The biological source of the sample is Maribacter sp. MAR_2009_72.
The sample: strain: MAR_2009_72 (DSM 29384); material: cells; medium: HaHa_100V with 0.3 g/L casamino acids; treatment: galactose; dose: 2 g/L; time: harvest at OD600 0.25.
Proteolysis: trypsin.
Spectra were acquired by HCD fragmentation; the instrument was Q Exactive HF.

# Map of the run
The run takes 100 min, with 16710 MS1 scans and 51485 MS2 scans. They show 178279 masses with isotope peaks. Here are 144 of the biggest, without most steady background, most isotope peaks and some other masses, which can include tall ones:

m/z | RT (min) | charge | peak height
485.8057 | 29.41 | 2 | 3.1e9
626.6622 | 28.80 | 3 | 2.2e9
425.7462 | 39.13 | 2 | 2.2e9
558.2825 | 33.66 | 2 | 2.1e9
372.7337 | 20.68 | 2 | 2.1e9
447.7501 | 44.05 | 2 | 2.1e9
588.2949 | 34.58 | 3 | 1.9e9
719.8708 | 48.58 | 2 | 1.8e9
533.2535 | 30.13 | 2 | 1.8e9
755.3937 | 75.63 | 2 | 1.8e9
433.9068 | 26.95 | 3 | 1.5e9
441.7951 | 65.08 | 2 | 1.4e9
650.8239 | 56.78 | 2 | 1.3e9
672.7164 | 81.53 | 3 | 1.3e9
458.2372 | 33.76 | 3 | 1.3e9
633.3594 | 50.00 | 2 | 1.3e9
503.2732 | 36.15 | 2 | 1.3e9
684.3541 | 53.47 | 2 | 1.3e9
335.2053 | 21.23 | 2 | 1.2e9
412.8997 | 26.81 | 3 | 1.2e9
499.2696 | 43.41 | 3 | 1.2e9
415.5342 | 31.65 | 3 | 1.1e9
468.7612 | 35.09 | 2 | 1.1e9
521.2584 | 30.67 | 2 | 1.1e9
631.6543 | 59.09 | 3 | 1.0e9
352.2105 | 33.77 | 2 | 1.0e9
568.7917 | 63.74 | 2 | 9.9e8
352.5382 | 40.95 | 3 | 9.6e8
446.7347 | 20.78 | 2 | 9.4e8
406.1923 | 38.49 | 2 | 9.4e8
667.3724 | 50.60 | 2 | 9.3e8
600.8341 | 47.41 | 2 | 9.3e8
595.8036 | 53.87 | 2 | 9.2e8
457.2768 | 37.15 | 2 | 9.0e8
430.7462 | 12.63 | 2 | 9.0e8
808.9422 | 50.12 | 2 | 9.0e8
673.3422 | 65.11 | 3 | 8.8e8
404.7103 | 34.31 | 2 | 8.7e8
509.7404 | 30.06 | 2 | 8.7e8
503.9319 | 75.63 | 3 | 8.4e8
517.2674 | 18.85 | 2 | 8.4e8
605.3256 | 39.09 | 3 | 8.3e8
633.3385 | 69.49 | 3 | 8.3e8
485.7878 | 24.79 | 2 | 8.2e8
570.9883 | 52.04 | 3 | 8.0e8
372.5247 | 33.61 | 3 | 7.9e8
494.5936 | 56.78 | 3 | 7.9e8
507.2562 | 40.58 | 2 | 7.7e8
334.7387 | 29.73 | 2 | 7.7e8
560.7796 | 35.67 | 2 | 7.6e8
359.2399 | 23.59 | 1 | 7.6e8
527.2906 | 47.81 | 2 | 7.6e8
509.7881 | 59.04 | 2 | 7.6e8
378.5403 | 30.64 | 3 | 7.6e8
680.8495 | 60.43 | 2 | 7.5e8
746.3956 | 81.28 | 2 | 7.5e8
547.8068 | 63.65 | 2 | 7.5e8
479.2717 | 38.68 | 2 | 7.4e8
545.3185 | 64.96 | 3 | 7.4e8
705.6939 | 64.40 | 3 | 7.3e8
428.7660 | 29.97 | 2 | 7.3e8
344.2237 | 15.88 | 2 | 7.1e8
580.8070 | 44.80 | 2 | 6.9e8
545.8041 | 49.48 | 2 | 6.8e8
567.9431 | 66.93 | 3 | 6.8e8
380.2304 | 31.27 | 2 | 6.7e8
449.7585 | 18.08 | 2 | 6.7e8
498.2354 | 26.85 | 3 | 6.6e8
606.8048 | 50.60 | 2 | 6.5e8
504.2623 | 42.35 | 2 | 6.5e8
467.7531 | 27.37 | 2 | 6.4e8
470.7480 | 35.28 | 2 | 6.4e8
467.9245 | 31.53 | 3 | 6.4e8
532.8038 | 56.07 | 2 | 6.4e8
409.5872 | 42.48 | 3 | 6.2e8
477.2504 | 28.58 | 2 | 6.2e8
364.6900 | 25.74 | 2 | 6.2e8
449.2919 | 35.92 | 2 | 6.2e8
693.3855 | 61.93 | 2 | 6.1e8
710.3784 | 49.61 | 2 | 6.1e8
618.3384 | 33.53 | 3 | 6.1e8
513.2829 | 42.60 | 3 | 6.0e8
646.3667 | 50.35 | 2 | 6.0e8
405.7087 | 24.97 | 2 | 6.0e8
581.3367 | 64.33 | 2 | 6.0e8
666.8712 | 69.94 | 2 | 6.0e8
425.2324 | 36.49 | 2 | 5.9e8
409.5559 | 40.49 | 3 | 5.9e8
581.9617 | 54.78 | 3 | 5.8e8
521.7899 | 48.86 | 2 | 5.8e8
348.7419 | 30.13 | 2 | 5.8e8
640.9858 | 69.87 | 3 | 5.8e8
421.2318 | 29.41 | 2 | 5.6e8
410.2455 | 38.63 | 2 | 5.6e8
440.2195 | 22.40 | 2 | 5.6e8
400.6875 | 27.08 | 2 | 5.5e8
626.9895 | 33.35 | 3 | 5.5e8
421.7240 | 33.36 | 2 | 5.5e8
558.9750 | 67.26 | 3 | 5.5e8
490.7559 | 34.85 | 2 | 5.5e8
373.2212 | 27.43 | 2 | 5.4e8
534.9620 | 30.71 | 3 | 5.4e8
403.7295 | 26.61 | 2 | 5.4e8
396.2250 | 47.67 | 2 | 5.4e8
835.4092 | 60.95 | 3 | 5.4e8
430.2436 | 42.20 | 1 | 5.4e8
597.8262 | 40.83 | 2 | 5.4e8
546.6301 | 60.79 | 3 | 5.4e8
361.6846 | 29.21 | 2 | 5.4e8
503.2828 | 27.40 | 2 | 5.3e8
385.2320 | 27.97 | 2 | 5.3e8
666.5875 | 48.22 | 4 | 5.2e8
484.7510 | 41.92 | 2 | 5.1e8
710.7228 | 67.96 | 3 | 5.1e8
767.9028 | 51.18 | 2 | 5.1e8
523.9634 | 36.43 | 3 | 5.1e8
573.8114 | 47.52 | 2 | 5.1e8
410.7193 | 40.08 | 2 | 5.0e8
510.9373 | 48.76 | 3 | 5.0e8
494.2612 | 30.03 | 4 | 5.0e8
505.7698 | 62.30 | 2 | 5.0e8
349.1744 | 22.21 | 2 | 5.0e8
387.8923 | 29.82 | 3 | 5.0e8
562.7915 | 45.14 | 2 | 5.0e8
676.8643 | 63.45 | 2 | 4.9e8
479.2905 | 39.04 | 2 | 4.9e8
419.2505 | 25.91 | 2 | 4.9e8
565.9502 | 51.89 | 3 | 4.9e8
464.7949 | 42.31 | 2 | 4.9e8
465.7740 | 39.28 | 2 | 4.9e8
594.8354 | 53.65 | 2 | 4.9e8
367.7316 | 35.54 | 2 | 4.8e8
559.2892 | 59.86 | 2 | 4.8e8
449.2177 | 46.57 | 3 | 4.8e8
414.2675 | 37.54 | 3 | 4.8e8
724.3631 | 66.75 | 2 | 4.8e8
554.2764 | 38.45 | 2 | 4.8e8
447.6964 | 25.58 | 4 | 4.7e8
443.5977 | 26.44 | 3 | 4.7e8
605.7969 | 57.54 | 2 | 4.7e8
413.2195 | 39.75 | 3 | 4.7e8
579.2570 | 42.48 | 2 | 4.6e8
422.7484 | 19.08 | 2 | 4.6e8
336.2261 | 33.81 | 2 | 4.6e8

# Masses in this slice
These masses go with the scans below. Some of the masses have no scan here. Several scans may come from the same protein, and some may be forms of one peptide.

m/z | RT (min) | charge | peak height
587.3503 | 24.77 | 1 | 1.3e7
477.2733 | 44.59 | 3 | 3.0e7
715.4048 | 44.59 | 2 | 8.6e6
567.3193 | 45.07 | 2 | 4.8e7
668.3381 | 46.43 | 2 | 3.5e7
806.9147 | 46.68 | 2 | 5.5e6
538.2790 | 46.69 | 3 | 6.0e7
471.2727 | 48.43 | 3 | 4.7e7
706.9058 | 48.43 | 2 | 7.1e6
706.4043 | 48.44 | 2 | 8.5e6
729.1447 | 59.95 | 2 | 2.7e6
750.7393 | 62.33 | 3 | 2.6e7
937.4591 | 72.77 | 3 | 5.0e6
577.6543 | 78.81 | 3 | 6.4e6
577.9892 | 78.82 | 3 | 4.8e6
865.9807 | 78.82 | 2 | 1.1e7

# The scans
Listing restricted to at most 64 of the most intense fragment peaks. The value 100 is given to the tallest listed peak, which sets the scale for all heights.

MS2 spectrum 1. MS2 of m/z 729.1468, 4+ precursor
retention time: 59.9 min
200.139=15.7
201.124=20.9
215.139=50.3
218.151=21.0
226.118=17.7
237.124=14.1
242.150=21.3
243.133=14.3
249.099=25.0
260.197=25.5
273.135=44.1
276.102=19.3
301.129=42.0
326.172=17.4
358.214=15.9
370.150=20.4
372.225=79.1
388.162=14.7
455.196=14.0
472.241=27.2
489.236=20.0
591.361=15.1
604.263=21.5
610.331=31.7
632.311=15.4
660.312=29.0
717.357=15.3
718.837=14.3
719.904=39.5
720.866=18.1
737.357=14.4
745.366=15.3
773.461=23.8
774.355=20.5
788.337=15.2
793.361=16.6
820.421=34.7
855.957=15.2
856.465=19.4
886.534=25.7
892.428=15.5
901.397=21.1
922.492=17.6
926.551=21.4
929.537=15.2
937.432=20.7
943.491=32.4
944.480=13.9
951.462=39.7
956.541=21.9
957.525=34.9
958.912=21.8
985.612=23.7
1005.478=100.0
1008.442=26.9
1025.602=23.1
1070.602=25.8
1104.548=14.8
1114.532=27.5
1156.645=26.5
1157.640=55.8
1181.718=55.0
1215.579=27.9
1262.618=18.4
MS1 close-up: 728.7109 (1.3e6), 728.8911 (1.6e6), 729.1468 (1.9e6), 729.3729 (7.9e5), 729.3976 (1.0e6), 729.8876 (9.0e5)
Ions assigned: 218.151 is y2 +AK; 745.366 is y7; 1005.478 is y9 +PY; 1104.548 is y10 +V; 1262.618 is y12 +SA; 944.480 is y18^2; 1025.602 is b9; 200.139 is y2-H2O; 201.124 is y2-NH3
Peptide call: KKVEELAQVLQVN[Deamidated]GISAVPYHAGFDAK as its M+1 isotope 50%; or KKVEELAQVLQVNGISAVPYHAGFDAK as its M+2 isotope 5%; or none of these 45%
The extra dalton could be deamidation or an isotope peak.
Protein: a variant or close relative of DNA helicase RecQ (SAMN05192540_2329, A0A1H4PPG1, Maribacter dokdonensis), if the peptide is right

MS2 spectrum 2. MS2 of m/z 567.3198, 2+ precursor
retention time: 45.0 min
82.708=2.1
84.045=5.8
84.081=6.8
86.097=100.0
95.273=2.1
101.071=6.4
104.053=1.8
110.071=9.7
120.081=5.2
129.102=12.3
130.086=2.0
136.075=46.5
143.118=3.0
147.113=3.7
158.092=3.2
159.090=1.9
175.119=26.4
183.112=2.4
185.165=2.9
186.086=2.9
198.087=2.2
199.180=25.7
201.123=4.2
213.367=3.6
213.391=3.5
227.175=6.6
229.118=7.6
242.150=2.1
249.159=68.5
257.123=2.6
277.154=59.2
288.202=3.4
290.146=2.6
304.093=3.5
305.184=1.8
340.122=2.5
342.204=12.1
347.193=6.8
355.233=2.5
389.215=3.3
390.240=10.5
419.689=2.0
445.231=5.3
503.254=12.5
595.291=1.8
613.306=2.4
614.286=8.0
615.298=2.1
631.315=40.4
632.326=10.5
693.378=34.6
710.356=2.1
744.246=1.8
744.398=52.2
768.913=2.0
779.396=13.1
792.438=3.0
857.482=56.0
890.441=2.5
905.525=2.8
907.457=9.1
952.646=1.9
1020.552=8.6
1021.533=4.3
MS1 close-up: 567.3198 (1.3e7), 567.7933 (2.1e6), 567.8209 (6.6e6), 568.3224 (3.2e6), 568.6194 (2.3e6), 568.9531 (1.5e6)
Ions assigned: 175.119 is y1 +R; 290.146 is y2 +D; 389.215 is y3 +V; 503.254 is y4 +N; 631.315 is y5 +Q; 744.398 is y6 +I; 857.482 is y7 +I; 1020.552 is y8 +Y; 277.154 is b2 +LY; 390.240 is b3 +I; 158.092 is y1-NH3; 613.306 is y5-H2O; 614.286 is y5-NH3; 249.159 is a2; 199.180 is internal II-CO; 227.175 is internal II; 242.150 is internal IQ; 355.233 is internal IIQ; 84.045 is immonium Q-NH3; 86.097 is immonium L/I; 101.071 is immonium Q; 136.075 is immonium Y
Peptide call: LYIIQNVDR 99%
Protein: a variant or close relative of DNA helicase RecQ (SAMN05192540_2329, A0A1H4PPG1, Maribacter dokdonensis)

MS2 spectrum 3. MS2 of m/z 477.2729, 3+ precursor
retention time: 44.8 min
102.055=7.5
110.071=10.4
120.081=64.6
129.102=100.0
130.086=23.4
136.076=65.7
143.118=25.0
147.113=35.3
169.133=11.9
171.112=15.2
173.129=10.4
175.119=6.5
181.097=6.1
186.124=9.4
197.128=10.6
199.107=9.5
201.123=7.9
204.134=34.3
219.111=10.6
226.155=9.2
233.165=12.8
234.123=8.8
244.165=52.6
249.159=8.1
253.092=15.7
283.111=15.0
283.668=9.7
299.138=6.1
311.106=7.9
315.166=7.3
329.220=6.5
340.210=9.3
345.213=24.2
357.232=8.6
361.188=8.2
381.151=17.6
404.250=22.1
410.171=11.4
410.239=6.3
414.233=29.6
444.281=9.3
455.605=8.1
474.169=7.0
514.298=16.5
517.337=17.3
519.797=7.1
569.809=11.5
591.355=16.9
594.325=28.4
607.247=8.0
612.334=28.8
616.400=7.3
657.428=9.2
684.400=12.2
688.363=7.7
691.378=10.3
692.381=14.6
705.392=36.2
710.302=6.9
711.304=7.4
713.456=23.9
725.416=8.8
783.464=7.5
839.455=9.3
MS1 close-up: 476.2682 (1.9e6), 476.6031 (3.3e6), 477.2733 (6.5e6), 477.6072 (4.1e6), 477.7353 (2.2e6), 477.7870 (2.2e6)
Ions assigned: 147.113 is y1 +K; 204.134 is y2 +G; 404.250 is y4 +SI; 517.337 is y5 +I; 616.400 is y6 +V; 713.456 is y7 +P; 357.232 is y7^2; 311.106 is b2 +M[Oxidation]Y; 474.169 is b3 +Y; 129.102 is y1-H2O; 130.086 is y1-NH3; 186.124 is y2-H2O; 410.171 is b3-CH4SO; 283.111 is a2; 136.076 is immonium Y
Peptide call: M[Oxidation]YYIKPVISIGK as its M+2 isotope 99%

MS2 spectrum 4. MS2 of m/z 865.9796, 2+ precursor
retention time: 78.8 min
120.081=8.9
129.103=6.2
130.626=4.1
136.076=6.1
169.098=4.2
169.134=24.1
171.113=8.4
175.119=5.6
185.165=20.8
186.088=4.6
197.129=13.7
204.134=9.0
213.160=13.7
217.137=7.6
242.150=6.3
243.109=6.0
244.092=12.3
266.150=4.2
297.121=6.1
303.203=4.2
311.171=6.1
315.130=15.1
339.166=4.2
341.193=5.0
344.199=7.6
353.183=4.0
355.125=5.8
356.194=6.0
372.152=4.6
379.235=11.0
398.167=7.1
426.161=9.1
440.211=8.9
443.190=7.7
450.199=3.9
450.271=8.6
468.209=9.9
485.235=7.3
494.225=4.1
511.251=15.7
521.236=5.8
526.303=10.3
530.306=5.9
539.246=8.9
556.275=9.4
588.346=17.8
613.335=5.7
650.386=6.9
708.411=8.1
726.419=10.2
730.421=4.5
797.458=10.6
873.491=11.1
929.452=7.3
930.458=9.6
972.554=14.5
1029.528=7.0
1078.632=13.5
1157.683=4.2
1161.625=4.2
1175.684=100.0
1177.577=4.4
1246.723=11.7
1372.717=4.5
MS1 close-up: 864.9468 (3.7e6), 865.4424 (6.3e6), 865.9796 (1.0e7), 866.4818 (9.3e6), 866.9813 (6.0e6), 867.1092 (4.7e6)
Ions assigned: 204.134 is y2 +GK; 303.203 is y3 +V; 450.271 is y4 +F; 650.386 is y6 +SI; 797.458 is y7 +F; 1078.632 is y10 +PAI; 1175.684 is y11 +P; 588.346 is y11^2; 1246.723 is y12 +A; 171.113 is b2 +LG; 242.150 is b3 +A; 356.194 is b4 +N; 485.235 is b5 +E; 556.275 is b6 +A; 129.103 is y1-H2O; 1157.683 is y11-H2O; 339.166 is b4-NH3; 468.209 is b5-NH3; 539.246 is b6-NH3; 169.098 is internal AP; 186.088 is internal AN; 243.109 is internal GAN; 244.092 is internal NE; 266.150 is internal APP; 297.121 is internal ANE-H2O; 315.130 is internal ANE; 372.152 is internal GANE; 379.235 is internal PPAI; 526.303 is internal PPAIF; 613.335 is internal PPAIFS; 120.081 is immonium F
Peptide call: LGANEAPPAIFSIFVGK 99%

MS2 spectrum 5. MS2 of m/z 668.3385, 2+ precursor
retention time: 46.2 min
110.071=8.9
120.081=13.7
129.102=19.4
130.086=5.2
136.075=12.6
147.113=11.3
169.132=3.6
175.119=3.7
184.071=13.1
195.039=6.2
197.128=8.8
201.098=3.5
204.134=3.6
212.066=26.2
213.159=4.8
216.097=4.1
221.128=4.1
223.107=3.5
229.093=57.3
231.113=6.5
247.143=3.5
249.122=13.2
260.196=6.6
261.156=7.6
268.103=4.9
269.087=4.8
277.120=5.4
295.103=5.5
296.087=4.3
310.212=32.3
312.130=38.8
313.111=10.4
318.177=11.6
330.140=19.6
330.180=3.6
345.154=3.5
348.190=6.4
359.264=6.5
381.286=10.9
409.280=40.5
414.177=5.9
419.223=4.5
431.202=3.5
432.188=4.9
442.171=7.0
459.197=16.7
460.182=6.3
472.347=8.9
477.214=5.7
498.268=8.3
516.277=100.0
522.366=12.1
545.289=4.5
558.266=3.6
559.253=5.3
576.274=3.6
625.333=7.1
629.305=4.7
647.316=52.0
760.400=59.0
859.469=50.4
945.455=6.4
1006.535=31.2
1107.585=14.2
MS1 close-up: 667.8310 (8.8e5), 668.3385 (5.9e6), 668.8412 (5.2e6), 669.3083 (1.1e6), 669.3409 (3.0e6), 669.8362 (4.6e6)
Ions assigned: 147.113 is y1 +K; 204.134 is y2 +G; 261.156 is y3 +G; 318.177 is y4 +G; 419.223 is y5 +T; 516.277 is y6 +P; 647.316 is y7 +M; 760.400 is y8 +I; 859.469 is y9 +V; 1006.535 is y10 +F; 1107.585 is y11 +T; 229.093 is b2 +NN; 330.140 is b3 +T; 576.274 is b5 +FV; 129.102 is y1-H2O; 130.086 is y1-NH3; 498.268 is y6-H2O; 629.305 is y7-H2O; 545.289 is y11-H2O^2; 212.066 is b2-NH3; 312.130 is b3-H2O; 313.111 is b3-NH3; 459.197 is b4-H2O; 460.182 is b4-NH3; 558.266 is b5-H2O; 559.253 is b5-NH3; 201.098 is a2; 213.159 is internal VI; 216.097 is internal NT; 221.128 is internal TF-CO; 231.113 is internal TF-H2O; 247.143 is internal FV; 249.122 is internal TF; 330.180 is internal TFV-H2O; 348.190 is internal TFV; 120.081 is immonium F
Peptide call: NNTFVIMPTGGGK 99%
Protein: DNA helicase RecQ (SAMN05192540_2329, A0A1H4PPG1, Maribacter dokdonensis)

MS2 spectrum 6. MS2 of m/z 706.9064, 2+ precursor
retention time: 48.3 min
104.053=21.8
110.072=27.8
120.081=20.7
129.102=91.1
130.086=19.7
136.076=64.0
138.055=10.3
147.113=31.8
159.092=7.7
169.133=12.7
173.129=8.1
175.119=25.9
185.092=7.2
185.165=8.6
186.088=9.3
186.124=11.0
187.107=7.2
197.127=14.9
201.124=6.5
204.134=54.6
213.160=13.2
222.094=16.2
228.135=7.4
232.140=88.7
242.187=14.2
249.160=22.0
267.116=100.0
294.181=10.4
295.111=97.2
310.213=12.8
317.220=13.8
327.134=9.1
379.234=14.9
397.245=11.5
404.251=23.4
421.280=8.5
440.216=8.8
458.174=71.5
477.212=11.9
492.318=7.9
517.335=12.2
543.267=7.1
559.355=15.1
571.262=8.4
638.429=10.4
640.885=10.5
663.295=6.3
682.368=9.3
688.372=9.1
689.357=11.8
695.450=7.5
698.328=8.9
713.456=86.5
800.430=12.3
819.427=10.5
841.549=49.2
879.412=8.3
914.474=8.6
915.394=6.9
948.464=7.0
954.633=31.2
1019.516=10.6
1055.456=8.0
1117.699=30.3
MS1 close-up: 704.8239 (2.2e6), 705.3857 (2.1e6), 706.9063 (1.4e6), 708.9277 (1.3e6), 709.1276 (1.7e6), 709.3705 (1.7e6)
Ions assigned: 147.113 is y1 +K; 204.134 is y2 +G; 317.220 is y3 +I; 404.251 is y4 +S; 517.335 is y5 +I; 713.456 is y7 +PV; 841.549 is y8 +K; 421.280 is y8^2; 954.633 is y9 +I; 1117.699 is y10 +Y; 559.355 is y10^2; 640.885 is y11^2 +Y; 295.111 is b2 +MY; 458.174 is b3 +Y; 571.262 is b4 +I; 129.102 is y1-H2O; 130.086 is y1-NH3; 186.124 is y2-H2O; 187.107 is y2-NH3; 695.450 is y7-H2O; 267.116 is a2; 543.267 is a4; 169.133 is internal PV-CO; 173.129 is internal IS-CO; 185.165 is internal VI-CO; 197.127 is internal PV; 201.124 is internal IS; 213.160 is internal VI; 242.187 is internal IK; 310.213 is internal PVI; 327.134 is internal YY; 397.245 is internal PVIS; 440.216 is internal YYI; 104.053 is immonium M; 136.076 is immonium Y
Peptide call: MYYIKPVISIGK as its M+1 isotope 99%

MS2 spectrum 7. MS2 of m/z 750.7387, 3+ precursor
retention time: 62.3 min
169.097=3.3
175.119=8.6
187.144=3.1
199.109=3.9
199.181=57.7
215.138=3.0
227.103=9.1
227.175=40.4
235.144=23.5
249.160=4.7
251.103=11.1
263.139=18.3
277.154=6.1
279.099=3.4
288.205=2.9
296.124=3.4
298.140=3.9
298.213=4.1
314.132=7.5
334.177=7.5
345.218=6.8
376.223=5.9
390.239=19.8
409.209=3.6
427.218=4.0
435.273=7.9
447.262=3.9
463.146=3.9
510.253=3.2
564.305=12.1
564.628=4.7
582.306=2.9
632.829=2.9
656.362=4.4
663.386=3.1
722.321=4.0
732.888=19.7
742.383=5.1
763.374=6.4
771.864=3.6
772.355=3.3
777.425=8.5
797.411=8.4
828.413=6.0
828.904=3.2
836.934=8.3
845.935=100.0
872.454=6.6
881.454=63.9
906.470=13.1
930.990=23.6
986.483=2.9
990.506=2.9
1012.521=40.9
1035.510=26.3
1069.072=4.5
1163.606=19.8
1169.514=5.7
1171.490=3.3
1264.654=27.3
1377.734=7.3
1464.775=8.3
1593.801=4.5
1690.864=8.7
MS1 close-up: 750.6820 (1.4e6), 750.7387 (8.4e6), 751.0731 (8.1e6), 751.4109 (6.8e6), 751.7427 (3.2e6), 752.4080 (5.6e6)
Ions assigned: 175.119 is y1 +R; 288.205 is y2 +L; 435.273 is y3 +F; 663.386 is y5 +VE; 777.425 is y6 +N; 906.470 is y7 +E; 1035.510 is y8 +E; 1163.606 is y9 +K; 582.306 is y9^2; 1264.654 is y10 +T; 632.829 is y10^2; 1377.734 is y11 +L; 1464.775 is y12 +S; 732.888 is y12^2; 1593.801 is y13 +E; 797.411 is y13^2; 1690.864 is y14 +P; 845.935 is y14^2; 881.454 is y15^2 +A; 930.990 is y16^2 +V; 1012.521 is y17^2 +Y; 1069.072 is y18^2 +L; 227.175 is b2 +LL; 390.239 is b3 +Y; 836.934 is y14-H2O^2; 872.454 is y15-H2O^2; 199.181 is a2; 169.097 is internal AP; 187.144 is internal LT-CO; 199.109 is internal PE-CO; 215.138 is internal LT; 227.103 is internal PE; 235.144 is internal YV-CO; 249.160 is internal LY-CO; 263.139 is internal YV; 277.154 is internal LY; 296.124 is internal PES-H2O; 298.140 is internal APE; 314.132 is internal PES; 334.177 is internal YVA; 376.223 is internal LYV; 427.218 is internal PESL; 447.262 is internal LYVA; 656.362 is internal PESLTK
Peptide call: LLYVAPESLTKEENVEFLR 99%
Protein: DNA helicase RecQ (SAMN05192540_2329, A0A1H4PPG1, Maribacter dokdonensis)

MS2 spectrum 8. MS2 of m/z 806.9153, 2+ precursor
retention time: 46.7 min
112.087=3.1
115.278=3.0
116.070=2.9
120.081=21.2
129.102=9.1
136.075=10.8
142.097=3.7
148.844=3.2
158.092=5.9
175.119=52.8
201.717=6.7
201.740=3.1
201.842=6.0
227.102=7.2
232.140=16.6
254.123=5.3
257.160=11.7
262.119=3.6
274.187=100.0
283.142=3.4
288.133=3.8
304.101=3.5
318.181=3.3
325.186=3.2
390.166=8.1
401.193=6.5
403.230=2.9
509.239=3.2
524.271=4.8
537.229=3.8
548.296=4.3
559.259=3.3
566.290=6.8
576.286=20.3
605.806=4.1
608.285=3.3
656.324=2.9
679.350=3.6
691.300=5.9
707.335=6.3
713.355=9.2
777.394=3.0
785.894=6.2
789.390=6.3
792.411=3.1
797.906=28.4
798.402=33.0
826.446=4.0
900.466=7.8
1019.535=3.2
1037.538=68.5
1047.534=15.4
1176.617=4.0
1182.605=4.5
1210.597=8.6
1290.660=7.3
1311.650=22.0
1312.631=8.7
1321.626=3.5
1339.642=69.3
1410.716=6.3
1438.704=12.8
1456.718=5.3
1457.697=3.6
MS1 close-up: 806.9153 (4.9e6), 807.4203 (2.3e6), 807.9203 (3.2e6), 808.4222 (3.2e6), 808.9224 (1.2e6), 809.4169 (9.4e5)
Ions assigned: 175.119 is y1 +R; 274.187 is y2 +V; 403.230 is y3 +E; 566.290 is y4 +Y; 713.355 is y5 +F; 826.446 is y6 +L; 1037.538 is y8 +PN; 576.286 is b5; 900.466 is b8 +PNL; 1047.534 is b9 +F; 524.271 is b9^2; 1210.597 is b10 +Y; 605.806 is b10^2; 1339.642 is b11 +E; 1438.704 is b12 +V; 158.092 is y1-NH3; 257.160 is y2-NH3; 1019.535 is y8-H2O; 1176.617 is y9-NH3; 1290.660 is y10-NH3; 288.133 is b3-H2O; 559.259 is b5-NH3; 1321.626 is b11-H2O; 548.296 is a5; 1182.605 is a10; 1311.650 is a11; 1410.716 is a12; 797.906 is parent-H2O^2; 798.402 is parent-NH3^2; 262.119 is internal FN; 325.186 is internal PNL; 112.087 is immonium R-NH3; 120.081 is immonium F; 136.075 is immonium Y
Peptide call: ASFNRPNLFYEVR 99%
Protein: DNA helicase RecQ (SAMN05192540_2329, A0A1H4PPG1, Maribacter dokdonensis)

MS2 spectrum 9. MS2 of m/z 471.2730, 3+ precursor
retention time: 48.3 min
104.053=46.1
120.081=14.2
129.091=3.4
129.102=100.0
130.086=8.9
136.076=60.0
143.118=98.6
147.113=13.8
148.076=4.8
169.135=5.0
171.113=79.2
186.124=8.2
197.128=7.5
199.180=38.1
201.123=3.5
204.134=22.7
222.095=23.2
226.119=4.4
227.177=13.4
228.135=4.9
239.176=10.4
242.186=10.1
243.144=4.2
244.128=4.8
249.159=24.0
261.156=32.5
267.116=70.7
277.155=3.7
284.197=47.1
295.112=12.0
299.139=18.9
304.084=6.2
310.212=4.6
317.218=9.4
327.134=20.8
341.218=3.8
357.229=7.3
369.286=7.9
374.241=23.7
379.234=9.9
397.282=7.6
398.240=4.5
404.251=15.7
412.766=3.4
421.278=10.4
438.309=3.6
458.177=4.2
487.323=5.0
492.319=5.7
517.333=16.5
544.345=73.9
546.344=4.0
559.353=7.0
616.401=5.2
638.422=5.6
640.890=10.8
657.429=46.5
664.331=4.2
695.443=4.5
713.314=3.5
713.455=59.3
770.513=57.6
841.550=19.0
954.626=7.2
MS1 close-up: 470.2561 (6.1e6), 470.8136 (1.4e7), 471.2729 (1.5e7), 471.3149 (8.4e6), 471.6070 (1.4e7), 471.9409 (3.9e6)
Ions assigned: 147.113 is y1 +K; 204.134 is y2 +G; 317.218 is y3 +I; 404.251 is y4 +S; 517.333 is y5 +I; 616.401 is y6 +V; 713.455 is y7 +P; 357.229 is y7^2; 841.550 is y8 +K; 421.278 is y8^2; 954.626 is y9 +I; 559.353 is y10^2 +Y; 640.890 is y11^2 +Y; 295.112 is b2 +MY; 458.177 is b3 +Y; 129.102 is y1-H2O; 130.086 is y1-NH3; 186.124 is y2-H2O; 695.443 is y7-H2O; 412.766 is y8-NH3^2; 267.116 is a2; 310.212 is internal PVI; 438.309 is internal IKPV; 104.053 is immonium M; 136.076 is immonium Y
Peptide call: MYYIKPVISIGK 99%

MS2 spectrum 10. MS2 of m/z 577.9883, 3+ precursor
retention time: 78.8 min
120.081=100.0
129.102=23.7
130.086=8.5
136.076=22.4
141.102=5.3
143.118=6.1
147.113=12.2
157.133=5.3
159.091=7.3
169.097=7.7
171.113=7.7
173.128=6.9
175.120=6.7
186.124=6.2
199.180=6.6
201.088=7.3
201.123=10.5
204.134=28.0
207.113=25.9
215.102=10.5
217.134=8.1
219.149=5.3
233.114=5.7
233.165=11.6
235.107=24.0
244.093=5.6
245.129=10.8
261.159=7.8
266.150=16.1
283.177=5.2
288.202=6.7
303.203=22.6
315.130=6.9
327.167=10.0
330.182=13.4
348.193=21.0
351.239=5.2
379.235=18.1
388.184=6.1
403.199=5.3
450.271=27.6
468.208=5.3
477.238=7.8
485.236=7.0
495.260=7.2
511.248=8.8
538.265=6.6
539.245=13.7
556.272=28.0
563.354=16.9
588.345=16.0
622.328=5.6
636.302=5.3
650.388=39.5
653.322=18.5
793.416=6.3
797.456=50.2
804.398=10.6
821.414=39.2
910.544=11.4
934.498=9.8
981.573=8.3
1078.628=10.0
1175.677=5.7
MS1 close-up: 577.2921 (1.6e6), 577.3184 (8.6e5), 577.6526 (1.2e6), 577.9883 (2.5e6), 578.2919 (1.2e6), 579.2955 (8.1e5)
Ions assigned: 147.113 is y1 +K; 204.134 is y2 +G; 303.203 is y3 +V; 450.271 is y4 +F; 563.354 is y5 +I; 650.388 is y6 +S; 797.456 is y7 +F; 910.544 is y8 +I; 981.573 is y9 +A; 1078.628 is y10 +P; 1175.677 is y11 +P; 588.345 is y11^2; 171.113 is b2 +LG; 485.236 is b5 +ANE; 556.272 is b6 +A; 653.322 is b7 +P; 821.414 is b9 +PA; 934.498 is b10 +I; 129.102 is y1-H2O; 130.086 is y1-NH3; 186.124 is y2-H2O; 468.208 is b5-NH3; 538.265 is b6-H2O; 539.245 is b6-NH3; 636.302 is b7-NH3; 143.118 is a2; 793.416 is a9; 141.102 is internal AP-CO; 169.097 is internal AP; 173.128 is internal SI-CO; 201.088 is internal EA; 201.123 is internal SI; 207.113 is internal FS-CO; 233.165 is internal IF-CO; 235.107 is internal FS; 244.093 is internal NE; 261.159 is internal IF; 266.150 is internal APP; 315.130 is internal ANE; 330.182 is internal IFS-H2O; 348.193 is internal IFS; 379.235 is internal PPAI; 495.260 is internal FSIF; 120.081 is immonium F
Peptide call: LGANEAPPAIFSIFVGK as its M+1 isotope 99%

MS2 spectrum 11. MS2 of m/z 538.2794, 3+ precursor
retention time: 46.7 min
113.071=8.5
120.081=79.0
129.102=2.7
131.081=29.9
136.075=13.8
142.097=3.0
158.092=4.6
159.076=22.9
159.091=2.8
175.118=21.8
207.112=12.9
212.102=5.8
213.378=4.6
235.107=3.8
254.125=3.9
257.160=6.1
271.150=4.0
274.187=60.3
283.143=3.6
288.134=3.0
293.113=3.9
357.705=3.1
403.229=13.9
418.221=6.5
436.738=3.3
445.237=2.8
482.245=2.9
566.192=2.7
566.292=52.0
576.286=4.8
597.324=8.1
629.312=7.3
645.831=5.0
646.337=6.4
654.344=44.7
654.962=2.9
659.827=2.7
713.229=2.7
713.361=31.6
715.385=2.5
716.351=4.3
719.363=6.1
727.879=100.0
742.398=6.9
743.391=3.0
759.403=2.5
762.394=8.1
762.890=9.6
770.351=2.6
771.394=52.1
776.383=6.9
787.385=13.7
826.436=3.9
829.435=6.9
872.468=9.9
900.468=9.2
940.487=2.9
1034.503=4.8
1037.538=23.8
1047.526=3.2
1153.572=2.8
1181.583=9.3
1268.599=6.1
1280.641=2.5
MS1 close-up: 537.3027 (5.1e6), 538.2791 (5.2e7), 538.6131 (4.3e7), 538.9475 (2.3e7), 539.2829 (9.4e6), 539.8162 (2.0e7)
Same neutral mass as scan 8, in a different charge state and at about the same time. Shared peaks include that scan's b9, y1, y2, y3, y4, y5, y6 and y8.
Ions assigned: 175.118 is y1 +R; 274.187 is y2 +V; 403.229 is y3 +E; 566.292 is y4 +Y; 713.361 is y5 +F; 826.436 is y6 +L; 940.487 is y7 +N; 1037.538 is y8 +P; 597.324 is y9^2 +R; 654.344 is y10^2 +N; 727.879 is y11^2 +F; 771.394 is y12^2 +S; 159.076 is b2 +AS; 576.286 is b5 +FNR; 787.385 is b7 +PN; 900.468 is b8 +L; 1047.526 is b9 +F; 158.092 is y1-NH3; 257.160 is y2-NH3; 645.831 is y10-NH3^2; 719.363 is y11-NH3^2; 762.394 is y12-H2O^2; 288.134 is b3-H2O; 770.351 is b7-NH3; 131.081 is a2; 872.468 is a8; 207.112 is internal SF-CO; 212.102 is internal PN; 235.107 is internal SF; 271.150 is internal NR; 293.113 is internal YE; 418.221 is internal FNR; 482.245 is internal NRPN; 120.081 is immonium F; 136.075 is immonium Y; 646.337 is y10-NH3^2 isotope; 762.890 is y12-H2O^2 isotope
Peptide call: ASFNRPNLFYEVR 99%
Protein: DNA helicase RecQ (SAMN05192540_2329, A0A1H4PPG1, Maribacter dokdonensis)

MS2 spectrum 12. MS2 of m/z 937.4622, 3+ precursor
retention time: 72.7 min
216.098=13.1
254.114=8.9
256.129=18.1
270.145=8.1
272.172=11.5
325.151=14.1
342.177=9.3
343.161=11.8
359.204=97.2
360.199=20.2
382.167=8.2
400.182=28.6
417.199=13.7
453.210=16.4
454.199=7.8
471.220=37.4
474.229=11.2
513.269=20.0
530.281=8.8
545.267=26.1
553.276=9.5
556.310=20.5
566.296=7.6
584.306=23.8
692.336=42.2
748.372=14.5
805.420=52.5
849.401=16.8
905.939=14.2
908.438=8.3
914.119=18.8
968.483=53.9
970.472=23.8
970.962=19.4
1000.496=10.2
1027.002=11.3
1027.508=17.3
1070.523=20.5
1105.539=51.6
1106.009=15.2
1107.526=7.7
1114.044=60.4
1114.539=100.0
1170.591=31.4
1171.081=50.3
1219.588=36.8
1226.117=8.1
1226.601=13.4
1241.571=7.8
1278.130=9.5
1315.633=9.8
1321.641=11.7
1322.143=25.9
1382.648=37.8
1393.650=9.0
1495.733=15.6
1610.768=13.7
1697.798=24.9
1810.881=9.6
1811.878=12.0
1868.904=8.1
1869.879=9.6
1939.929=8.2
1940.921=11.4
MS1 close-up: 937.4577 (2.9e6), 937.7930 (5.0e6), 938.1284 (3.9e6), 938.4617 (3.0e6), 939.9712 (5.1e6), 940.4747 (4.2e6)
Ions assigned: 272.172 is y2 +PR; 359.204 is y3 +S; 474.229 is y4 +D; 545.267 is y5 +A; 692.336 is y6 +F; 805.420 is y7 +L; 968.483 is y8 +Y; 1105.539 is y9 +H; 553.276 is y9^2; 1219.588 is y10 +N; 1382.648 is y11 +Y; 1495.733 is y12 +L; 748.372 is y12^2; 1610.768 is y13 +D; 1697.798 is y14 +S; 849.401 is y14^2; 1810.881 is y15 +L; 905.939 is y15^2; 1939.929 is y16 +E; 970.472 is y16^2; 1027.002 is y17^2 +I; 1070.523 is y18^2 +S; 1114.044 is y19^2 +S; 1170.591 is y20^2 +I; 1278.130 is y22^2 +SQ; 1321.641 is y23^2 +S; 256.129 is b3 +APS; 343.161 is b4 +S; 471.220 is b5 +Q; 584.306 is b6 +I; 1000.496 is b10; 1315.633 is b13 +LSD; 1226.601 is b22^2; 342.177 is y3-NH3; 325.151 is b4-H2O; 453.210 is b5-H2O; 454.199 is b5-NH3; 566.296 is b6-H2O; 556.310 is a6; 216.098 is internal SQ; 400.182 is internal PSSQ; 417.199 is internal SSIE; 513.269 is internal PSSQI; 1027.508 is y17^2 isotope; 1114.539 is y19^2 isotope; 1322.143 is y23^2 isotope; 1811.878 is y15 isotope; 1940.921 is y16 isotope
Peptide call: APSSQISSIELSDLYNHYLFADSPR 99%

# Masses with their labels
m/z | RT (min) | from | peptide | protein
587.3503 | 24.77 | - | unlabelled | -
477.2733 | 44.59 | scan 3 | M[Oxidation]YYIKPVISIGK as its M+2 isotope | -
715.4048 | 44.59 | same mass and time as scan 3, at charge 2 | M[Oxidation]YYIKPVISIGK as its M+2 isotope | -
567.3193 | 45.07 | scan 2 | LYIIQNVDR | a variant or close relative of DNA helicase RecQ (A0A1H4PPG1)
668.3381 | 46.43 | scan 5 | NNTFVIMPTGGGK | DNA helicase RecQ (A0A1H4PPG1)
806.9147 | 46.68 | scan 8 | ASFNRPNLFYEVR | DNA helicase RecQ (A0A1H4PPG1)
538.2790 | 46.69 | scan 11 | ASFNRPNLFYEVR | DNA helicase RecQ (A0A1H4PPG1)
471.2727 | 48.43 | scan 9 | MYYIKPVISIGK | -
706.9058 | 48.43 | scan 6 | MYYIKPVISIGK as its M+1 isotope | -
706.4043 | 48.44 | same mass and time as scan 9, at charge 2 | MYYIKPVISIGK | -
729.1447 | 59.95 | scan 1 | KKVEELAQVLQVN[Deamidated]GISAVPYHAGFDAK as its M+1 isotope (uncertain) | a variant or close relative of DNA helicase RecQ (A0A1H4PPG1), if the peptide is right
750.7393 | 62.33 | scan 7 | LLYVAPESLTKEENVEFLR | DNA helicase RecQ (A0A1H4PPG1)
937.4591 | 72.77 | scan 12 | APSSQISSIELSDLYNHYLFADSPR | -
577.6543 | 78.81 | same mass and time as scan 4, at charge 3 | LGANEAPPAIFSIFVGK | -
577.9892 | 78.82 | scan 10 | LGANEAPPAIFSIFVGK as its M+1 isotope | -
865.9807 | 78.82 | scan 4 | LGANEAPPAIFSIFVGK | -

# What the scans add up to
- Scans 2, 5, 7, 8 and 11: 4 peptides of DNA helicase RecQ (SAMN05192540_2329, A0A1H4PPG1, Maribacter dokdonensis) or of its close relatives. Scan 1 may belong here too.